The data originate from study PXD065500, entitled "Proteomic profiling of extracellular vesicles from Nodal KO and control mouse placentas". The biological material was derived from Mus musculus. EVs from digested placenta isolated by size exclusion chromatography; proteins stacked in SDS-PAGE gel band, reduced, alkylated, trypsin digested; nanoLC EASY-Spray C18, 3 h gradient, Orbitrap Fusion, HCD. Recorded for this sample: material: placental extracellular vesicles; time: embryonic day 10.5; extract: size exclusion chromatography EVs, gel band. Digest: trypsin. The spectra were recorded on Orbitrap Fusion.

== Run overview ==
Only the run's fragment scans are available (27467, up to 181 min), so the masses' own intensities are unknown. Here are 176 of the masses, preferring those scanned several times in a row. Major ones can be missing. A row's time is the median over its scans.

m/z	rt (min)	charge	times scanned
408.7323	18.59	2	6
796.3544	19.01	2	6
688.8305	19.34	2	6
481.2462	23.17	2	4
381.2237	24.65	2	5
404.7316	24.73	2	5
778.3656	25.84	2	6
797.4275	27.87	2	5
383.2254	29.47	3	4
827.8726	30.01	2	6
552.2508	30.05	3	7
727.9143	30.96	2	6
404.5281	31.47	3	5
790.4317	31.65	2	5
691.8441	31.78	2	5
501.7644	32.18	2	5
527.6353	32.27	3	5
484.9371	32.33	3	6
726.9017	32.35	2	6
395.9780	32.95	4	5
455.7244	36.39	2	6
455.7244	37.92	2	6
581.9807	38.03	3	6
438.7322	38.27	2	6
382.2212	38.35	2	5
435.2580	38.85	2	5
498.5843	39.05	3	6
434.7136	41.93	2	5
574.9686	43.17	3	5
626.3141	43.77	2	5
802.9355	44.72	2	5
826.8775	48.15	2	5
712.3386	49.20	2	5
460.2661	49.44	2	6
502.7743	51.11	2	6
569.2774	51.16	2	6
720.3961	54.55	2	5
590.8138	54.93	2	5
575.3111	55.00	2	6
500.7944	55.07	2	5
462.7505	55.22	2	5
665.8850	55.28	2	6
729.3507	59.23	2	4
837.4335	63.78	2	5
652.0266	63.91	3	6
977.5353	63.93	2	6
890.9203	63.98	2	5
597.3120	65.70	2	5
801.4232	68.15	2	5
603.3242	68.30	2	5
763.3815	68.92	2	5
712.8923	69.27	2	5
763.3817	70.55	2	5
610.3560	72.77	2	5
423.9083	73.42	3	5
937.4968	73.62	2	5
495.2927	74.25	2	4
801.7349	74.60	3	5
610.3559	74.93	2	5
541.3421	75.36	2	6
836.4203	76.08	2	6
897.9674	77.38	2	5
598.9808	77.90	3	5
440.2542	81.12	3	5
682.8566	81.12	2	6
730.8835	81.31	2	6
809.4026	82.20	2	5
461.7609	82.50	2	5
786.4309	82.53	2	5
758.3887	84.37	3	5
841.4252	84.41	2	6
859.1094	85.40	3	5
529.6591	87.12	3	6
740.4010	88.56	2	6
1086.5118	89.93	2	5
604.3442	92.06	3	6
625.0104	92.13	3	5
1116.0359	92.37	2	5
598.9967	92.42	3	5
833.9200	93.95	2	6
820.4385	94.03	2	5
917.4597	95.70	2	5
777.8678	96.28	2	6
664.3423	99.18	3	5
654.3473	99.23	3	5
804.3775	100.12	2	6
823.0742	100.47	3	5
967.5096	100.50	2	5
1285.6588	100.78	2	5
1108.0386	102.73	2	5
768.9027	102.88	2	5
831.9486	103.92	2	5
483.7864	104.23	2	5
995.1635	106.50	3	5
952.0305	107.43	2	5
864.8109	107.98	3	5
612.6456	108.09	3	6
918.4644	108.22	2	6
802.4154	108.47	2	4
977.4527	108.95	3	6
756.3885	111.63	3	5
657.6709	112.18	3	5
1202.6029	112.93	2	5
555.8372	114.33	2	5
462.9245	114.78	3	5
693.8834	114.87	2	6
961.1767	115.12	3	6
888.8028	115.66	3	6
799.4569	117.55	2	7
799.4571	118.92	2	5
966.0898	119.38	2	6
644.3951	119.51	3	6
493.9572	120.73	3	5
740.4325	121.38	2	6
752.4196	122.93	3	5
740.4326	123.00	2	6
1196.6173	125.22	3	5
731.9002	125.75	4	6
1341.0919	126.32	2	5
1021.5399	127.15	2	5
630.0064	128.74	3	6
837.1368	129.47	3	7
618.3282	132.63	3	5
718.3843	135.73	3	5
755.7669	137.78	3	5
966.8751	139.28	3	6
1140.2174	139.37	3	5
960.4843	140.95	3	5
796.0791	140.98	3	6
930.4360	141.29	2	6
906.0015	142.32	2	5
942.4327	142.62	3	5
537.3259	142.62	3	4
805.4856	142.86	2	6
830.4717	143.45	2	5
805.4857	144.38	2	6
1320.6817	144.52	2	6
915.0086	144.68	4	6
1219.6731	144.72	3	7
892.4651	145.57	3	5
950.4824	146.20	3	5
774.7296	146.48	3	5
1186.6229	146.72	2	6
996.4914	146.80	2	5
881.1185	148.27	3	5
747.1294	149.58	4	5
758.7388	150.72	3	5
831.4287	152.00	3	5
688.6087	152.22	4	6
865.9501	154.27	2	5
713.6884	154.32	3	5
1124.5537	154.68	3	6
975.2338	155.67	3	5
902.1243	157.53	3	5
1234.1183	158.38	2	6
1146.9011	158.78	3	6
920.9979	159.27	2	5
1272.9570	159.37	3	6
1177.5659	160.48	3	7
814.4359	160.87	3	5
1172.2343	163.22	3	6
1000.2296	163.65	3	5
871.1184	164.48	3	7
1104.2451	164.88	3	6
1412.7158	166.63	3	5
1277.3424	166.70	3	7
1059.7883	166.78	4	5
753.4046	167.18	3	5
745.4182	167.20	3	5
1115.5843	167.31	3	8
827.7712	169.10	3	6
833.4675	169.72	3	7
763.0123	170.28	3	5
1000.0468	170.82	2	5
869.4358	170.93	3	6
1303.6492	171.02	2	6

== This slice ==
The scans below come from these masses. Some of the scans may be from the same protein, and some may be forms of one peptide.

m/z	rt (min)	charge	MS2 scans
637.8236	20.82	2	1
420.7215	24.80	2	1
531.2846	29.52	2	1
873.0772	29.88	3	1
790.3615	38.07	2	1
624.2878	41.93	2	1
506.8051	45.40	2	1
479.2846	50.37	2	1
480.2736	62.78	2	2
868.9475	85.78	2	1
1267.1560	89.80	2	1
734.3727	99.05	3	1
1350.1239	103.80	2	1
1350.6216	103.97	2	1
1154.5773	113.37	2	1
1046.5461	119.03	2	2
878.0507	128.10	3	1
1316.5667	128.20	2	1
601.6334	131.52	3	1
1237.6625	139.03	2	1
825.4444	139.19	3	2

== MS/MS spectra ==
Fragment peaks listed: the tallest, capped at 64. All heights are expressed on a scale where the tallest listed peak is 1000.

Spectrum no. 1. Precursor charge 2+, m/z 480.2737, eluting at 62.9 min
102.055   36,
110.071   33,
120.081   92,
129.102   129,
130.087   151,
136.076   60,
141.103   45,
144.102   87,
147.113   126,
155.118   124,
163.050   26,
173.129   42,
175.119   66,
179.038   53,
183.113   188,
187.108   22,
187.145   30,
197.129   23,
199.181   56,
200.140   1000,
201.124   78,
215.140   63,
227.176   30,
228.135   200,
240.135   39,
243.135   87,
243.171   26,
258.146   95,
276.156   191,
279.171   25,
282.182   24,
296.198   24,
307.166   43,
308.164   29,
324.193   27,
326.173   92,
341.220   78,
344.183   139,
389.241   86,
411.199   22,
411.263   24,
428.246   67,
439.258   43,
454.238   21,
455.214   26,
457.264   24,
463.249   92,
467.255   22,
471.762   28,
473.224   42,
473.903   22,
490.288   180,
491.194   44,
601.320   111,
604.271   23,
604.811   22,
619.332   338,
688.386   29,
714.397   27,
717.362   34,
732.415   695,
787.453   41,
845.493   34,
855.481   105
Peak assignments:
y1 +K 147.113
y2 +E 276.156
y3 +I 389.241
y4 +T 490.288
y5 +E 619.332
y6 +L 732.415
y7 +L 845.493
b2 +NL 228.135
b3 +L 341.220
y1-H2O 129.102
y1-NH3 130.087
y2-H2O 258.146
y5-H2O 601.320
b3-NH3 324.193
a2 200.140
p-NH3++ 471.762
internal-TI-CO 187.145
internal-TI-H2O 197.129
internal-LL-CO 199.181
internal-TI 215.140
internal-LL 227.176
internal-LE 243.135
internal-LET-H2O 326.173
internal-LET 344.183
internal-LLET 457.264
internal-ETIE 473.224
immonium E 102.055
Peptide: NLLETIEK - 0.99
From: Prolactin-4A1 (Prl4a1, O35256)

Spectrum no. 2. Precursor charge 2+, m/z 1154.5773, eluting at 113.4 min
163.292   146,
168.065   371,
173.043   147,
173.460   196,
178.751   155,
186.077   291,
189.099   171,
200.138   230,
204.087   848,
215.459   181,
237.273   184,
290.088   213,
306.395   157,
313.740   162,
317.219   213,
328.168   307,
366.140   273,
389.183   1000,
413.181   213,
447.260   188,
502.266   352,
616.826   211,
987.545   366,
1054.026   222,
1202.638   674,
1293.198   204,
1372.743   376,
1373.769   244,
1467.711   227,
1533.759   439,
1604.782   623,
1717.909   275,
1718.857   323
Peak assignments:
y3 +VAK 317.219
y10 987.545
y12 +SQ 1202.638
y14 +GI 1372.743
y15 +C[+58.0055] 1533.759
y16 +A 1604.782
y2-H2O 200.138
internal-PYQ 389.183
internal-PYQI 502.266
y14 isotope 1373.769
Peptide: TTPYQIAC[+58.0055]GISQGLADNTVVAK - 0.90
From: Threonine--tRNA ligase 1, cytoplasmic (Tars1, Q9D0R2)

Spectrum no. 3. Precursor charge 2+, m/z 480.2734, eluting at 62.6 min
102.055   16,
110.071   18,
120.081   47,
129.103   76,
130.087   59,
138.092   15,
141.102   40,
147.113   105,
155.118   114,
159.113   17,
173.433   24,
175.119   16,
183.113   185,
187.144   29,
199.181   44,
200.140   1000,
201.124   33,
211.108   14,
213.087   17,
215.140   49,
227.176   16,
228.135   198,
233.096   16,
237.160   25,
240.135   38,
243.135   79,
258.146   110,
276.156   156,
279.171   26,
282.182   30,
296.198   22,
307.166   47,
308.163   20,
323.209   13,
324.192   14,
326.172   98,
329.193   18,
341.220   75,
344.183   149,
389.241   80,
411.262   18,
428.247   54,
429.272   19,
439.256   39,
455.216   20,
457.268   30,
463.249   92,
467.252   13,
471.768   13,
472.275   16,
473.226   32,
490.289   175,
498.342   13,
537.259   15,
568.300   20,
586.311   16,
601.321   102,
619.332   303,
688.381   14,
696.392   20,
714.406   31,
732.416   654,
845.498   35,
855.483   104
The same precursor as scan 1 and at about the same time. Shared peaks include scan 1's b3, y1, y2, y3, y4, y5, y6 and y7.
Peak assignments:
y1 +K 147.113
y2 +E 276.156
y3 +I 389.241
y4 +T 490.289
y5 +E 619.332
y6 +L 732.416
y7 +L 845.498
b2 +NL 228.135
b3 +L 341.220
y1-H2O 129.103
y1-NH3 130.087
y2-H2O 258.146
y4-H2O 472.275
y5-H2O 601.321
y6-H2O 714.406
b2-NH3 211.108
b3-H2O 323.209
b3-NH3 324.192
a2 200.140
internal-TI-CO 187.144
internal-LL-CO 199.181
internal-TI 215.140
internal-LL 227.176
internal-LE 243.135
internal-LET-H2O 326.172
internal-LET 344.183
internal-LLET 457.268
internal-ETIE 473.226
immonium E 102.055
Peptide: NLLETIEK - 0.99
From: Prolactin-4A1 (Prl4a1, O35256)

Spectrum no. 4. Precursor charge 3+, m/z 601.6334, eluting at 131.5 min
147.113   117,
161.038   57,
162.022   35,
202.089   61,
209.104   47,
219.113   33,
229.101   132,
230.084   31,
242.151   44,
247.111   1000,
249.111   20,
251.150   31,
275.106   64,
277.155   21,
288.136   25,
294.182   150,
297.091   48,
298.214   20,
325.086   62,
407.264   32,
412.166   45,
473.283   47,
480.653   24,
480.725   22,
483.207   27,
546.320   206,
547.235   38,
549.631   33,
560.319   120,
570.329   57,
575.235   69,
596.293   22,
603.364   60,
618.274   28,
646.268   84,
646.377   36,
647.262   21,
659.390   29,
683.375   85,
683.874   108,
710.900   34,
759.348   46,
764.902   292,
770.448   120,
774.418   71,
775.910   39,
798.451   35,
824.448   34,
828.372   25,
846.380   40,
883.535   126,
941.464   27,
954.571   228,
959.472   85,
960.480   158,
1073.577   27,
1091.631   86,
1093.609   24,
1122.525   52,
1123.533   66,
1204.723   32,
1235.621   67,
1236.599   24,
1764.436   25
Peak assignments:
y1 +K 147.113
y2 +F 294.182
y3 +L 407.264
y4 +Y 570.329
y6 +SL 770.448
y7 +L 883.535
y8 +A 954.571
y9 +H 1091.631
y9++ 546.320
y10 +I 1204.723
y11++ +C[+58.0055] 683.375
y12++ +Y 764.902
b2 +C[+58.0055]I 275.106
y2-NH3 277.155
a2 247.111
internal-HA 209.104
internal-IH 251.150
internal-YC[+58.0055]-CO 297.091
internal-YC[+58.0055] 325.086
internal-C[+58.0055]IH 412.166
internal-C[+58.0055]IHA 483.207
internal-YC[+58.0055]IH 575.235
y11++ isotope 683.874
Peptide: C[+58.0055]IYC[+58.0055]IHALSLYLFK - 0.90
From: Ras GTPase-activating-like protein IQGAP1 (Iqgap1, Q9JKF1)

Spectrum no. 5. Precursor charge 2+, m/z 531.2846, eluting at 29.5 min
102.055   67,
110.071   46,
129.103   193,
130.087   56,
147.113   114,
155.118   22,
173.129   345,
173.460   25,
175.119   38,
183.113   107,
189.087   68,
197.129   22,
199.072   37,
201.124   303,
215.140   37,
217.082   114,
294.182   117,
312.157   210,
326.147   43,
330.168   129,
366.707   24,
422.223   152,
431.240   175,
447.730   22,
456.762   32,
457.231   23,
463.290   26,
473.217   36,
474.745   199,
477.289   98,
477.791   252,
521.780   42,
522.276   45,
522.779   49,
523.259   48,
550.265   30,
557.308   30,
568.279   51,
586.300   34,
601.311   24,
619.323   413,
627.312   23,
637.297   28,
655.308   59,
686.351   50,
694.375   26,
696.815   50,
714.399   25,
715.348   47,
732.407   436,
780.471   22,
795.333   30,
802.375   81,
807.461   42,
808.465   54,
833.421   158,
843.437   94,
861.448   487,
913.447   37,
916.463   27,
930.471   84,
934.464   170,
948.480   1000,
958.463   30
Peak assignments:
y1 +K 147.113
y2 +F 294.182
y3 +H 431.240
y5 +ST 619.323
y6 +L 732.407
y6++ 366.707
y7 +E 861.448
y8 +S 948.480
y8++ 474.745
b2 +IS 201.124
b3 +E 330.168
y1-H2O 129.103
y1-NH3 130.087
y5-H2O 601.311
y6-H2O 714.399
y7-H2O 843.437
y7-H2O++ 422.223
y8-H2O 930.471
b2-H2O 183.113
b3-H2O 312.157
a2 173.129
p-H2O++ 522.276
p-NH3++ 522.779
internal-ST 189.087
internal-SE-H2O 199.072
internal-SE 217.082
internal-STH 326.147
internal-STHF 473.217
immonium E 102.055
immonium H 110.071
Peptide: ISELSTHFK - 0.99
From: Prolactin-4A1 (Prl4a1, O35256)

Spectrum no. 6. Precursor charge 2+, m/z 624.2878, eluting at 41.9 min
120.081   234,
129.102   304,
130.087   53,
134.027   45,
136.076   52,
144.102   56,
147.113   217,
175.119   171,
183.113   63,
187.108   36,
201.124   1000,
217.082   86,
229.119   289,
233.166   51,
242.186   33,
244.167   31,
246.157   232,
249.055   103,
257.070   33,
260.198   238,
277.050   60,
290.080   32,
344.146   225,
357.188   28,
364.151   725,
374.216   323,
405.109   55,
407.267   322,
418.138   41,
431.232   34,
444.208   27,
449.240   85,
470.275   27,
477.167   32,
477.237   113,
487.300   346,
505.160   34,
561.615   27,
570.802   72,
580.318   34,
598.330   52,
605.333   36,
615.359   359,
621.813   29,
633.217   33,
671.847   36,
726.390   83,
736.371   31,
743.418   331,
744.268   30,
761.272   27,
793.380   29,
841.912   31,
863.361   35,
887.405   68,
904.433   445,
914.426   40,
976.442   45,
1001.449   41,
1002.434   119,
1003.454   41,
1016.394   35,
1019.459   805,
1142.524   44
Peak assignments:
y1 +R 175.119
y2 +A 246.157
y3 +Q 374.216
y4 +L 487.300
y5 +Q 615.359
y6 +Q 743.418
y7 +C[+58.0055] 904.433
y8 +D 1019.459
b2 +DL 229.119
b3 +D 344.146
b4 +C[+58.0055] 505.160
b5 +Q 633.217
b6 +Q 761.272
y3-NH3 357.188
y4-NH3 470.275
y5-NH3 598.330
y6-NH3 726.390
y7-NH3 887.405
y7-NH3++ 444.208
y8-H2O 1001.449
a2 201.124
a4 477.167
internal-DC[+58.0055]-CO 249.055
internal-DC[+58.0055] 277.050
internal-C[+58.0055]Q 290.080
internal-DC[+58.0055]Q 405.109
internal-C[+58.0055]QQ 418.138
Peptide: DLDC[+58.0055]QQLQAR - 0.90
From: Early endosome antigen 1 (Eea1, Q8BL66)

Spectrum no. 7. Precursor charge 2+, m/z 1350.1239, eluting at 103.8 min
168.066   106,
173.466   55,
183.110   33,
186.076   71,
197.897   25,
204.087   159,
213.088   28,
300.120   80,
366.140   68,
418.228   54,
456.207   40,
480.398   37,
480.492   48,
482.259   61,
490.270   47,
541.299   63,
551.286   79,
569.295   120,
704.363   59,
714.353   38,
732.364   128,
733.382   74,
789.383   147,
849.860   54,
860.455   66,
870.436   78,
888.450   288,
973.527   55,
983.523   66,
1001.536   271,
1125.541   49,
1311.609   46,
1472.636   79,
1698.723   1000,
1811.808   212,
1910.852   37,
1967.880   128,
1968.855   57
Peak assignments:
y4 418.228
y7 +SDL 733.382
y10 +TYQ 1125.541
y12 +GE 1311.609
y13 +C[+58.0055] 1472.636
y15 +PE 1698.723
y15++ 849.860
y16 +I 1811.808
y17 +V 1910.852
y18 +G 1967.880
b3 +SPD 300.120
b5 +VG 456.207
b6 +L 569.295
b7 +Y 732.364
b8 +G 789.383
b9 +V 888.450
b10 +I 1001.536
b6-H2O 551.286
b7-H2O 714.353
b9-H2O 870.436
b10-H2O 983.523
a6 541.299
a7 704.363
a9 860.455
a10 973.527
internal-PD 213.088
internal-PDVGL 482.259
y18 isotope 1968.855
Peptide: SPDVGLYGVIPEC[+58.0055]GETYQSDLAEAK - 0.90
From: Ras GTPase-activating-like protein IQGAP1 (Iqgap1, Q9JKF1)

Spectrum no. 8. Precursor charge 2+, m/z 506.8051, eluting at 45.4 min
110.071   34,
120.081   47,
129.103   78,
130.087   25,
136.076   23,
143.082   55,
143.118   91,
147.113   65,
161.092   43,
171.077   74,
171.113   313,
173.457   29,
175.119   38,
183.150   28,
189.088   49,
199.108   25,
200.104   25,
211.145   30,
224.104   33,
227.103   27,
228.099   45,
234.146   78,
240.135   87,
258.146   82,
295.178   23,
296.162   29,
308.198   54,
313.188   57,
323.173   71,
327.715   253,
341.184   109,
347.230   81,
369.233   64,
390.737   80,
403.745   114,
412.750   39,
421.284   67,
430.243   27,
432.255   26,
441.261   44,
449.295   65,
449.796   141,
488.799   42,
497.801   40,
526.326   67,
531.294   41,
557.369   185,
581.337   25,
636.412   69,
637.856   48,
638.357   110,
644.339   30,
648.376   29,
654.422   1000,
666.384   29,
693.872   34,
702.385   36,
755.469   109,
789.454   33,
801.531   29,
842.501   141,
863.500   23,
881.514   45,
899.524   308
Peak assignments:
y1 +K 147.113
y2 +S 234.146
y3 +L 347.230
y5 +PI 557.369
y6 +P 654.422
y6++ 327.715
y7 +T 755.469
y8 +S 842.501
y9 +G 899.524
b2 +LG 171.113
b3 +S 258.146
b7 666.384
y1-H2O 129.103
y1-NH3 130.087
y6-H2O 636.412
y7-H2O++ 369.233
y8-H2O++ 412.750
y9-H2O 881.514
y9-H2O++ 441.261
b3-H2O 240.135
b4-H2O 341.184
b7-H2O 648.376
a2 143.118
p-H2O++ 497.801
internal-ST-CO 161.092
internal-ST-H2O 171.077
internal-PI-CO 183.150
internal-ST 189.088
internal-TP 199.108
internal-PI 211.145
internal-TPP 296.162
internal-PPI 308.198
internal-PPIL 421.284
Peptide: LGSTPPILSK - 0.99
From: Prolactin-4A1 (Prl4a1, O35256)

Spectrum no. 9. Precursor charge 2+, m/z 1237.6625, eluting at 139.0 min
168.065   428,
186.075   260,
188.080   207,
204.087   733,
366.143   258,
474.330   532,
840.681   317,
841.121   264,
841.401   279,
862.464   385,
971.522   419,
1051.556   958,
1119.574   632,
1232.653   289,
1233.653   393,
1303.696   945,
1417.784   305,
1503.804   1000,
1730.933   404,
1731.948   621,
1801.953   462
Peak assignments:
y4 474.330
y8 862.464
y10 +EQ 1119.574
y11 +L 1232.653
y12 +A 1303.696
y14 +SL 1503.804
y16 +NI 1730.933
y17 +A 1801.953
b10 971.522
b9-NH3 841.401
y11 isotope 1233.653
y16 isotope 1731.948
Peptide: VNTSSALANISLALEQGC[+58.0055]AVTLLK - 0.90
From: Ras GTPase-activating-like protein IQGAP1 (Iqgap1, Q9JKF1)

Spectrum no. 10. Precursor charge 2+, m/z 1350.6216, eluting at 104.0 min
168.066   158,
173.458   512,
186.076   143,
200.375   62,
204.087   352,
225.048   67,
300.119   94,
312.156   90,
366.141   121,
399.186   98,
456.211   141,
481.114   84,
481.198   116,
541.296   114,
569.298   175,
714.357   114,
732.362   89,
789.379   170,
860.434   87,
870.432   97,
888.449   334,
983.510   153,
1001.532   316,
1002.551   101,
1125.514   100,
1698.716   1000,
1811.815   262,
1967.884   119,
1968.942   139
Peak assignments:
y15 1698.716
y16 +I 1811.815
y18 +GV 1967.884
b3 +SPD 300.119
b4 +V 399.186
b5 +G 456.211
b6 +L 569.298
b7 +Y 732.362
b8 +G 789.379
b9 +V 888.449
b10 +I 1001.532
b7-H2O 714.357
b9-H2O 870.432
b10-H2O 983.510
a6 541.296
internal-PDV 312.156
b10 isotope 1002.551
Peptide: SPDVGLYGVIPEC[+58.0055]GETYQSDLAEAK with an M+1 precursor - 0.90
From: Ras GTPase-activating-like protein IQGAP1 (Iqgap1, Q9JKF1)

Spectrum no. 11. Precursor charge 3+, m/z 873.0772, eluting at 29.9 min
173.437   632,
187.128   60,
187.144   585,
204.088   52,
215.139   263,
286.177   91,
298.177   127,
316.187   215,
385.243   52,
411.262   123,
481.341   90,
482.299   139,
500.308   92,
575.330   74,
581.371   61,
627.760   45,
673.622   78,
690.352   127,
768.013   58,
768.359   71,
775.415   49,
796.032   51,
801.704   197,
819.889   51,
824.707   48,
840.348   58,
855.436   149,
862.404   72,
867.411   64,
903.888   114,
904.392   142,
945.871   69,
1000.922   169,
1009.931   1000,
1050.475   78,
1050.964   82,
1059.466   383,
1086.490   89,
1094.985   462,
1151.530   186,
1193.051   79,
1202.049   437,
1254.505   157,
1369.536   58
Peak assignments:
y5 575.330
y6 +D 690.352
y8 +GD 862.404
y12 1254.505
y12++ 627.760
y13 +D 1369.536
y17++ 903.888
y19++ +PD 1009.931
y20++ +V 1059.466
y21++ +A 1094.985
y22++ +I 1151.530
y22+++ 768.013
y23++ +T 1202.049
y23+++ 801.704
b2 +TI 215.139
b3 +T 316.187
b5 +IA 500.308
y19-H2O++ 1000.922
y20-NH3++ 1050.964
y23-H2O++ 1193.051
b3-H2O 298.177
b4-H2O 411.262
b5-H2O 482.299
b6-H2O 581.371
a2 187.144
p-NH3+++ 867.411
internal-TIA 286.177
internal-TIAV 385.243
y22+++ isotope 768.359
y17++ isotope 904.392
Peptide: TITIAVPDKATHDGSSC[+58.0055]GDDRNSAK - 0.90
From: Lysosome-associated membrane glycoprotein 2 (Lamp2, P17047)

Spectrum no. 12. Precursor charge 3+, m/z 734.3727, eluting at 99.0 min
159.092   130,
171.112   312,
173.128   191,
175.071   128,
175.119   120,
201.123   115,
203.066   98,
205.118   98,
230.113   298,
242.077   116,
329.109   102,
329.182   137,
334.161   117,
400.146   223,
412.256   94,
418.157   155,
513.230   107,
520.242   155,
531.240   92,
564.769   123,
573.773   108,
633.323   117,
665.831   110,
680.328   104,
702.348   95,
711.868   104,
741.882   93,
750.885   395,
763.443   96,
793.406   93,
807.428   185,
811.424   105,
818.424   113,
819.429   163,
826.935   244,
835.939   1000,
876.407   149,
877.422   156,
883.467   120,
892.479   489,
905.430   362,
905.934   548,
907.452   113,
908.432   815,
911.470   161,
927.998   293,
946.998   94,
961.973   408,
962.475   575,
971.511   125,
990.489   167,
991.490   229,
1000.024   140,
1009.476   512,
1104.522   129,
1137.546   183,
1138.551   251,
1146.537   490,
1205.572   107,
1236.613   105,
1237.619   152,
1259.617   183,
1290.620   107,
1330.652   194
Peak assignments:
y1 +R 175.119
y7 908.432
y8 +T 1009.476
y9 +H 1146.537
y9++ 573.773
y10 +L 1259.617
y11 +A 1330.652
y11++ 665.831
y13++ +GI 750.885
y14++ +L 807.428
y15++ +G 835.939
y16++ +L 892.479
y17++ +A 927.998
y18++ +S 971.511
y19++ +G 1000.024
b2 +DS 203.066
b5 +GSA 418.157
b6 +L 531.240
y9-H2O++ 564.769
y13-H2O++ 741.882
y15-H2O++ 826.935
y16-H2O++ 883.467
b3-H2O 242.077
b4-H2O 329.109
b5-H2O 400.146
b6-H2O 513.230
a2 175.071
internal-LG 171.112
internal-GSAL 329.182
Peptide: DSGSALGLGIALHTPC[+58.0055]YAQIR - 0.90
From: Glucose-6-phosphatase 3 (G6pc3, Q6NSQ9)

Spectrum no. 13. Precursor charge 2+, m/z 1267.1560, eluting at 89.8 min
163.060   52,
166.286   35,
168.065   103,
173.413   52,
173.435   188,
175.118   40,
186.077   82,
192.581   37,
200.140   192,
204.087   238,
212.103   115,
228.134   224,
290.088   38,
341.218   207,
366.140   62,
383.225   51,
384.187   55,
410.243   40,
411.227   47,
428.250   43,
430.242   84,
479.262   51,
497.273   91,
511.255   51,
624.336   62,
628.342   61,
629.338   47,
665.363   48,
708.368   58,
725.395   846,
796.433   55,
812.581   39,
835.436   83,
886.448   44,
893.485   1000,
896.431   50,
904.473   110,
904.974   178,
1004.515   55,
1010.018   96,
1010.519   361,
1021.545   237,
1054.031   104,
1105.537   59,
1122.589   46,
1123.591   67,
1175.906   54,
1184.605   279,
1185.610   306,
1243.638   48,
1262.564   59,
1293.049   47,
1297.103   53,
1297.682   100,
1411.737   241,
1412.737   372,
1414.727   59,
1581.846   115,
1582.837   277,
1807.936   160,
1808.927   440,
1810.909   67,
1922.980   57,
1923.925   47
Peak assignments:
y1 +R 175.118
y4 +GPT 430.242
y6 +PT 628.342
y7 +P 725.395
y8 +A 796.433
y9 +P 893.485
y10 +Q 1021.545
y11 +Y 1184.605
y12 +I 1297.682
y13 +N 1411.737
y15 +GI 1581.846
y17 +PE 1807.936
y17++ 904.473
y19++ +PN 1010.018
b2 +NL 228.134
b3 +L 341.218
b4 +S 428.250
b11 1122.589
b17 1808.927
y10-NH3 1004.515
b4-H2O 410.243
b4-NH3 411.227
b5-H2O 497.273
b7-H2O 708.368
a2 200.140
internal-PN 212.103
internal-PEGIN 511.255
internal-PEGINI 624.336
y6 isotope 629.338
y17++ isotope 904.974
y11 isotope 1185.610
y13 isotope 1412.737
Peptide: NLLSSPNPEGINIYQPAPPTGPTR - 0.99
From: F-box only protein 50 (Nccrp1, G3X9C2)

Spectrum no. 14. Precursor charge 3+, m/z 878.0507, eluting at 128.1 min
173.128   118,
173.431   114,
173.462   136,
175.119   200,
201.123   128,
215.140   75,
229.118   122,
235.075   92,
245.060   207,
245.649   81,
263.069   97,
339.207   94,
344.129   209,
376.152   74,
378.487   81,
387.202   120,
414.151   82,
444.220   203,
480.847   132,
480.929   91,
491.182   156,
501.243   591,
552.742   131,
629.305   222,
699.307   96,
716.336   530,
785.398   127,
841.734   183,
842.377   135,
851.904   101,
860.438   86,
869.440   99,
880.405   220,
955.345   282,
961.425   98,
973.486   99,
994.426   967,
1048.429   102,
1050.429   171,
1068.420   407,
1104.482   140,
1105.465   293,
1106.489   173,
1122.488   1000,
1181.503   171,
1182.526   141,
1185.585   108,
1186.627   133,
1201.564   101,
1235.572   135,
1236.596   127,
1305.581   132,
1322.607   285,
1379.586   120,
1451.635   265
Peak assignments:
y1 +R 175.119
y3 +PD 387.202
y4 +G 444.220
y5 +G 501.243
y6 +Q 629.305
y7 +S 716.336
y9 +DY 994.426
y10 +Q 1122.488
y11 +I 1235.572
y12 +S 1322.607
y13 +E 1451.635
y17++ 961.425
b2 +C[+58.0055]T 263.069
b4 +VE 491.182
b8 955.345
b9 +L 1068.420
b10 +L 1181.503
y7-NH3 699.307
y10-H2O 1104.482
y10-NH3 1105.465
y10-H2O++ 552.742
y12-NH3 1305.581
b2-H2O 245.060
b3-H2O 344.129
b9-H2O 1050.429
b12-H2O 1379.586
a2 235.075
internal-TV-CO 173.128
internal-TV 201.123
internal-VE 229.118
b10 isotope 1182.526
Peptide: C[+58.0055]TVEYGEDLLESIQDYSQGGPDR - 0.90
From: DNA (cytosine-5)-methyltransferase 1 (Dnmt1, P13864)

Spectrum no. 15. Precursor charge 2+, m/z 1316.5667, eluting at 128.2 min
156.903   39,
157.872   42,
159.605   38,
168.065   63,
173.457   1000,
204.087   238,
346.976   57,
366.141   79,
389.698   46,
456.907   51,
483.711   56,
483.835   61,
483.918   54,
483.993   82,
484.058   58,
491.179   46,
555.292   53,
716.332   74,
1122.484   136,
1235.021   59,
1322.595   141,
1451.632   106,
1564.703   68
Same neutral mass as scan 14, in a different charge state and at about the same time. Shared peaks include scan 14's b4, y7, y10, y12 and y13.
Peak assignments:
y7 716.332
y10 +QDY 1122.484
y12 +SI 1322.595
y13 +E 1451.632
y14 +L 1564.703
b4 491.179
Peptide: C[+58.0055]TVEYGEDLLESIQDYSQGGPDR - 0.90
From: DNA (cytosine-5)-methyltransferase 1 (Dnmt1, P13864)

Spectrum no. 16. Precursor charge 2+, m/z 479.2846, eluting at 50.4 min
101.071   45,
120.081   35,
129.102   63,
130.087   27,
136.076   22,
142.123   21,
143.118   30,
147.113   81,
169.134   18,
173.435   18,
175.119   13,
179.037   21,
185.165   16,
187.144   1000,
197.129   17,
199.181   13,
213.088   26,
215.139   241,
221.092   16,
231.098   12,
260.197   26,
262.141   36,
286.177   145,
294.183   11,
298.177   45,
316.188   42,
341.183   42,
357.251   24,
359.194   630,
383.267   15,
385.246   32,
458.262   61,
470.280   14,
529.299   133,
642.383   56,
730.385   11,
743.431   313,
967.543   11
Peak assignments:
y1 +K 147.113
y2 +D 262.141
y3 +P 359.194
y4 +V 458.262
y5 +A 529.299
y6 +I 642.383
y7 +T 743.431
b2 +TI 215.139
b3 +T 316.188
y1-H2O 129.102
y1-NH3 130.087
y3-H2O 341.183
b2-H2O 197.129
b3-H2O 298.177
a2 187.144
p-H2O++ 470.280
internal-PD 213.088
internal-TIA 286.177
internal-TIAV 385.246
Peptide: TITIAVPDK - 0.99
From: Lysosome-associated membrane glycoprotein 2 (Lamp2, P17047)

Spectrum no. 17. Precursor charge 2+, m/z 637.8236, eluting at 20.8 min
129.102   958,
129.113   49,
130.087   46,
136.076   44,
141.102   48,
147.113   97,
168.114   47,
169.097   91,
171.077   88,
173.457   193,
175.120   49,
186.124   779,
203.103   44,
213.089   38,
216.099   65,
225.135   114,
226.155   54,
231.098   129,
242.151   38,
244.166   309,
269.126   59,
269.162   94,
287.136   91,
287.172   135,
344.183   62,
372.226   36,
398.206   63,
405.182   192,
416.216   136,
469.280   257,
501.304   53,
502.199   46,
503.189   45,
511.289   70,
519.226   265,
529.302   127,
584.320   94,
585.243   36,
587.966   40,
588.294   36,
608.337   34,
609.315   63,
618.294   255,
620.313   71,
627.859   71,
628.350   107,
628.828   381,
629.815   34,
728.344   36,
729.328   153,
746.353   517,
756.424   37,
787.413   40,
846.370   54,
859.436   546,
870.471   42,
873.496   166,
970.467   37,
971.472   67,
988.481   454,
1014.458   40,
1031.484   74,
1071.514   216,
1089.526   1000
Peak assignments:
y1 +K 147.113
y2 +P 244.166
y3 +C[+58.0055] 405.182
y4 +N 519.226
y5 +V 618.294
y6 +Q 746.353
y7 +I 859.436
y8 +E 988.481
y9 +T 1089.526
y10++ +K 609.315
b2 +GK 186.124
b3 +T 287.172
b4 +E 416.216
b5 +I 529.302
b7 +QV 756.424
b8 +N 870.471
b9 +C[+58.0055] 1031.484
y1-H2O 129.102
y1-NH3 130.087
y2-H2O 226.155
y4-NH3 502.199
y6-NH3 729.328
y8-H2O 970.467
y9-H2O 1071.514
b2-H2O 168.114
b2-NH3 169.097
b3-H2O 269.162
b4-H2O 398.206
b5-H2O 511.289
b9-NH3 1014.458
a5 501.304
internal-TE-CO 203.103
internal-TE-H2O 213.089
internal-TE 231.098
internal-IQ 242.151
internal-TEI 344.183
internal-QVNC[+58.0055] 503.189
Peptide: GKTEIQVNC[+58.0055]PK - 0.90
From: Synaptophysin-like protein 1 (Sypl1, O09117)

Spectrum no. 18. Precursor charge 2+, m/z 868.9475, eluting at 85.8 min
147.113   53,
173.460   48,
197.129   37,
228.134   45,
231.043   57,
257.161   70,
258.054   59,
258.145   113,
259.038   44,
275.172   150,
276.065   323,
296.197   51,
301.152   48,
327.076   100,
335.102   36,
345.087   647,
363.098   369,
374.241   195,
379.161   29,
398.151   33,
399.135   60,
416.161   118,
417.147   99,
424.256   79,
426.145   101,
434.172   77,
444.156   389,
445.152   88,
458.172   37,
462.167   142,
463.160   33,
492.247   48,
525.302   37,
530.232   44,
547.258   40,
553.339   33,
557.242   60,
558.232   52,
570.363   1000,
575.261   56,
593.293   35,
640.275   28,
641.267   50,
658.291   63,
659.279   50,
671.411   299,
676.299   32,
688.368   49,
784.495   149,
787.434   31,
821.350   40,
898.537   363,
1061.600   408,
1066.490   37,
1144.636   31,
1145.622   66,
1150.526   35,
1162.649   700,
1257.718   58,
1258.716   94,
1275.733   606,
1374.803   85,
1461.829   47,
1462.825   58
Peak assignments:
y1 +K 147.113
y2 +Q 275.172
y3 +V 374.241
y5 +PV 570.363
y6 +T 671.411
y7 +L 784.495
y8 +N 898.537
y9 +Y 1061.600
y10 +T 1162.649
y11 +L 1275.733
y12 +V 1374.803
y13 +S 1461.829
b2 +C[+58.0055]N 276.065
b3 +S 363.098
b4 +V 462.167
b6 +LT 676.299
b9 +YNL 1066.490
y2-H2O 257.161
y2-NH3 258.145
y5-NH3 553.339
y10-H2O 1144.636
y10-NH3 1145.622
y11-H2O 1257.718
y11-NH3 1258.716
b2-H2O 258.054
b2-NH3 259.038
b3-H2O 345.087
b4-H2O 444.156
b5-H2O 557.242
b6-H2O 658.291
b7-H2O 821.350
a3 335.102
a4 434.172
internal-PV 197.129
internal-NL 228.134
internal-PVV 296.197
internal-NSV 301.152
internal-TYN 379.161
internal-PVVQ 424.256
internal-LTYN 492.247
b4-H2O isotope 445.152
y13 isotope 1462.825
Peptide: C[+58.0055]NSVLTYNLTPVVQK - 0.90
From: Lysosome-associated membrane glycoprotein 2 (Lamp2, P17047)

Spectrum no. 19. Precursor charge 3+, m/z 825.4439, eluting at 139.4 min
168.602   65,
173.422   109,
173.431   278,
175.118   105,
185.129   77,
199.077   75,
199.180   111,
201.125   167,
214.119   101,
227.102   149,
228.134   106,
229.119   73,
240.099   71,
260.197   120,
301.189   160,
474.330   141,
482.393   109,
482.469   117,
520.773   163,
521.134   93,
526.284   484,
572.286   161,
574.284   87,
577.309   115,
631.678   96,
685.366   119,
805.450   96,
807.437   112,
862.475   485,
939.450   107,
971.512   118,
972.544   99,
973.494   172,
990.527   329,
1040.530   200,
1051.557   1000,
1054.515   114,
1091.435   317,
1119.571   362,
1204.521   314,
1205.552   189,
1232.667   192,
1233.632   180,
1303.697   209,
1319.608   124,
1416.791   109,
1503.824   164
The same neutral mass as scan 9, in a different charge state and at about the same time. The peaks in common include that scan's b10, y4, y8, y10, y11, y12 and y14.
Peak assignments:
y2 +LK 260.197
y4 +TL 474.330
y7 +C[+58.0055]AV 805.450
y8 +G 862.475
y9 +Q 990.527
y10 +E 1119.571
y11 +L 1232.667
y12 +A 1303.697
y13 +L 1416.791
y14 +S 1503.824
b2 +VN 214.119
b10 971.512
y9-NH3 973.494
b11-H2O 1040.530
Peptide: VNTSSALANISLALEQGC[+58.0055]AVTLLK - 0.90
From: Ras GTPase-activating-like protein IQGAP1 (Iqgap1, Q9JKF1)

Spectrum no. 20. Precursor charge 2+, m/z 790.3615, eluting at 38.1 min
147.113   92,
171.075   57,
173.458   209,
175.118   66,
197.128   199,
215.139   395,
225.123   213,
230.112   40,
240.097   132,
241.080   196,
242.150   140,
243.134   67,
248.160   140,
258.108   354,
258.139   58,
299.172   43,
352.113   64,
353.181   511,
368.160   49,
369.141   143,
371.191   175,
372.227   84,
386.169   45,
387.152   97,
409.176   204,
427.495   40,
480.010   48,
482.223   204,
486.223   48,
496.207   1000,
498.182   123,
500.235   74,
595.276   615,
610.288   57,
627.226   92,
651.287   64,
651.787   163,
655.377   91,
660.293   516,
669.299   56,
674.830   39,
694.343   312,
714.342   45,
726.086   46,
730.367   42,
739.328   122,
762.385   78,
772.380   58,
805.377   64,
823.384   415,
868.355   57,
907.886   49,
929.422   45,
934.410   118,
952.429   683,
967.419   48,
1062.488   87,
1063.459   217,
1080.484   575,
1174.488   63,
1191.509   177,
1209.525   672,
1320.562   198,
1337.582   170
Peak assignments:
y1 +K 147.113
y2 +T 248.160
y3 +C[+58.0055] 409.176
y4 +S 496.207
y5 +V 595.276
y6 +V 694.343
y7 +E 823.384
y8 +E 952.429
y9 +Q 1080.484
y10 +E 1209.525
y11 +Q 1337.582
y11++ 669.299
b2 +EL 243.134
b3 +Q 371.191
b4 +E 500.235
y7-H2O 805.377
y8-H2O 934.410
y9-H2O 1062.488
y9-NH3 1063.459
y10-H2O 1191.509
y11-NH3 1320.562
y11-H2O++ 660.293
b2-H2O 225.123
b3-H2O 353.181
b4-H2O 482.223
b5-H2O 610.288
b6-H2O 739.328
a2 215.139
internal-QE-CO 230.112
internal-QE-H2O 240.097
internal-LQ 242.150
internal-QE 258.108
internal-QEQ-H2O 368.160
internal-EQE-H2O 369.141
internal-QEQ 386.169
internal-EQE 387.152
internal-QEEV 486.223
Peptide: ELQEQEEVVSC[+58.0055]TK - 0.90
From: Early endosome antigen 1 (Eea1, Q8BL66)

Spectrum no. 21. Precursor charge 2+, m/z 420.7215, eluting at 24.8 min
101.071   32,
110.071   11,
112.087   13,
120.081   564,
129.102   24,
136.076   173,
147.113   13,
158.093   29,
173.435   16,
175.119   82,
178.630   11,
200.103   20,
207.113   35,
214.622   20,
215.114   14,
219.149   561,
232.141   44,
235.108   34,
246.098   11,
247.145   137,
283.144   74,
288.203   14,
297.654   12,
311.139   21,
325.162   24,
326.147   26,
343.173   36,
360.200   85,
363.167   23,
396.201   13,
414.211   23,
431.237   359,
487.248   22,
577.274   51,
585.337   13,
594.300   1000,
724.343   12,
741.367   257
Peak assignments:
y1 +R 175.119
y2 +G 232.141
y3 +Q 360.200
y4 +A 431.237
y5 +Y 594.300
y5++ 297.654
y6 +F 741.367
b2 +VF 247.145
y1-NH3 158.093
y2-NH3 215.114
y3-NH3 343.173
y4-NH3 414.211
y5-NH3 577.274
y6-NH3 724.343
a2 219.149
internal-AQ 200.103
internal-YA-CO 207.113
internal-YA 235.108
internal-FY-CO 283.144
internal-FY 311.139
internal-YAQ 363.167
immonium Q 101.071
immonium R-NH3 112.087
immonium F 120.081
immonium Y 136.076
Peptide: VFYAQGR - 0.99
From: Prolactin-4A1 (Prl4a1, O35256)

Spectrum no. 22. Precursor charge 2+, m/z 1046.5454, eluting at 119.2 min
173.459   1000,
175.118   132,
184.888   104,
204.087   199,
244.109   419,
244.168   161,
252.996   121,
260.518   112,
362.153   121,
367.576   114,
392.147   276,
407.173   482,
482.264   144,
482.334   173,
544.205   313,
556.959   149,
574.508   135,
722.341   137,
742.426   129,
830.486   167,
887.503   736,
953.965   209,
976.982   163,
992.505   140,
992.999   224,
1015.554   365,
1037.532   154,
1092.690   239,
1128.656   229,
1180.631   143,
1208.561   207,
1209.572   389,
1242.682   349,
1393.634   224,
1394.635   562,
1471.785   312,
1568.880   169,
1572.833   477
Peak assignments:
y7 830.486
y8 +G 887.503
y9 +Q 1015.554
y10 +L 1128.656
y11 +N 1242.682
y13 +TQ 1471.785
y14 +T 1572.833
b2 +GW 244.109
b3 +Y 407.173
b6 +ITT 722.341
p-H2O++ 1037.532
Peptide: GWYITTQNLQGPLSWTVK - 0.99
From: F-box only protein 50 (Nccrp1, G3X9C2)

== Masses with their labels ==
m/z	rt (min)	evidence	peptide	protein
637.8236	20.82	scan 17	GKTEIQVNC[+58.0055]PK	Sypl1
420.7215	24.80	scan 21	VFYAQGR	Prl4a1
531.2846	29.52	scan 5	ISELSTHFK	Prl4a1
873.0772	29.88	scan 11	TITIAVPDKATHDGSSC[+58.0055]GDDRNSAK	Lamp2
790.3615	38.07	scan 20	ELQEQEEVVSC[+58.0055]TK	Eea1
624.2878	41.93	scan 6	DLDC[+58.0055]QQLQAR	Eea1
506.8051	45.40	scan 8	LGSTPPILSK	Prl4a1
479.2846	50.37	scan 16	TITIAVPDK	Lamp2
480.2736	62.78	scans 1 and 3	NLLETIEK	Prl4a1
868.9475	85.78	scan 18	C[+58.0055]NSVLTYNLTPVVQK	Lamp2
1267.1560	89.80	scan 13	NLLSSPNPEGINIYQPAPPTGPTR	Nccrp1
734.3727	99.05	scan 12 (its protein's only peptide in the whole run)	DSGSALGLGIALHTPC[+58.0055]YAQIR	G6pc3 (rests on one peptide)
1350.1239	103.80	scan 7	SPDVGLYGVIPEC[+58.0055]GETYQSDLAEAK	Iqgap1
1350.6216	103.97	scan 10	SPDVGLYGVIPEC[+58.0055]GETYQSDLAEAK with an M+1 precursor	Iqgap1
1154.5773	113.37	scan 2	TTPYQIAC[+58.0055]GISQGLADNTVVAK	Tars1
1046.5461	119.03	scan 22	GWYITTQNLQGPLSWTVK	Nccrp1
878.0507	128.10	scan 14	C[+58.0055]TVEYGEDLLESIQDYSQGGPDR	Dnmt1
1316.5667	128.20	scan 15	C[+58.0055]TVEYGEDLLESIQDYSQGGPDR	Dnmt1
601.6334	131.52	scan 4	C[+58.0055]IYC[+58.0055]IHALSLYLFK	Iqgap1
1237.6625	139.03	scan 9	VNTSSALANISLALEQGC[+58.0055]AVTLLK	Iqgap1
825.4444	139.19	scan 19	VNTSSALANISLALEQGC[+58.0055]AVTLLK	Iqgap1

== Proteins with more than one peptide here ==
- Scans 1, 3, 5, 8 and 21: 4 peptides of Prolactin-4A1 (Prl4a1, O35256). These scans cover residues 63-78, 135-144 and 154-161 of its 227 residues.
- Scans 4, 7, 9, 10 and 19: 3 peptides of Ras GTPase-activating-like protein IQGAP1 (Iqgap1, Q9JKF1). These scans cover residues 148-161, 303-326 and 648-672 of its 1657 residues.
- Scans 6 and 20: 2 peptides of Early endosome antigen 1 (Eea1, Q8BL66). These scans cover residues 343-352 and 773-785 of its 1411 residues.
- Scans 11, 16 and 18: 3 peptides of Lysosome-associated membrane glycoprotein 2 (Lamp2, P17047). These scans cover residues 59-83 and 149-163 of its 415 residues.
- Scans 13 and 22: 2 peptides of F-box only protein 50 (Nccrp1, G3X9C2). These scans cover residues 95-118 and 129-146 of its 266 residues.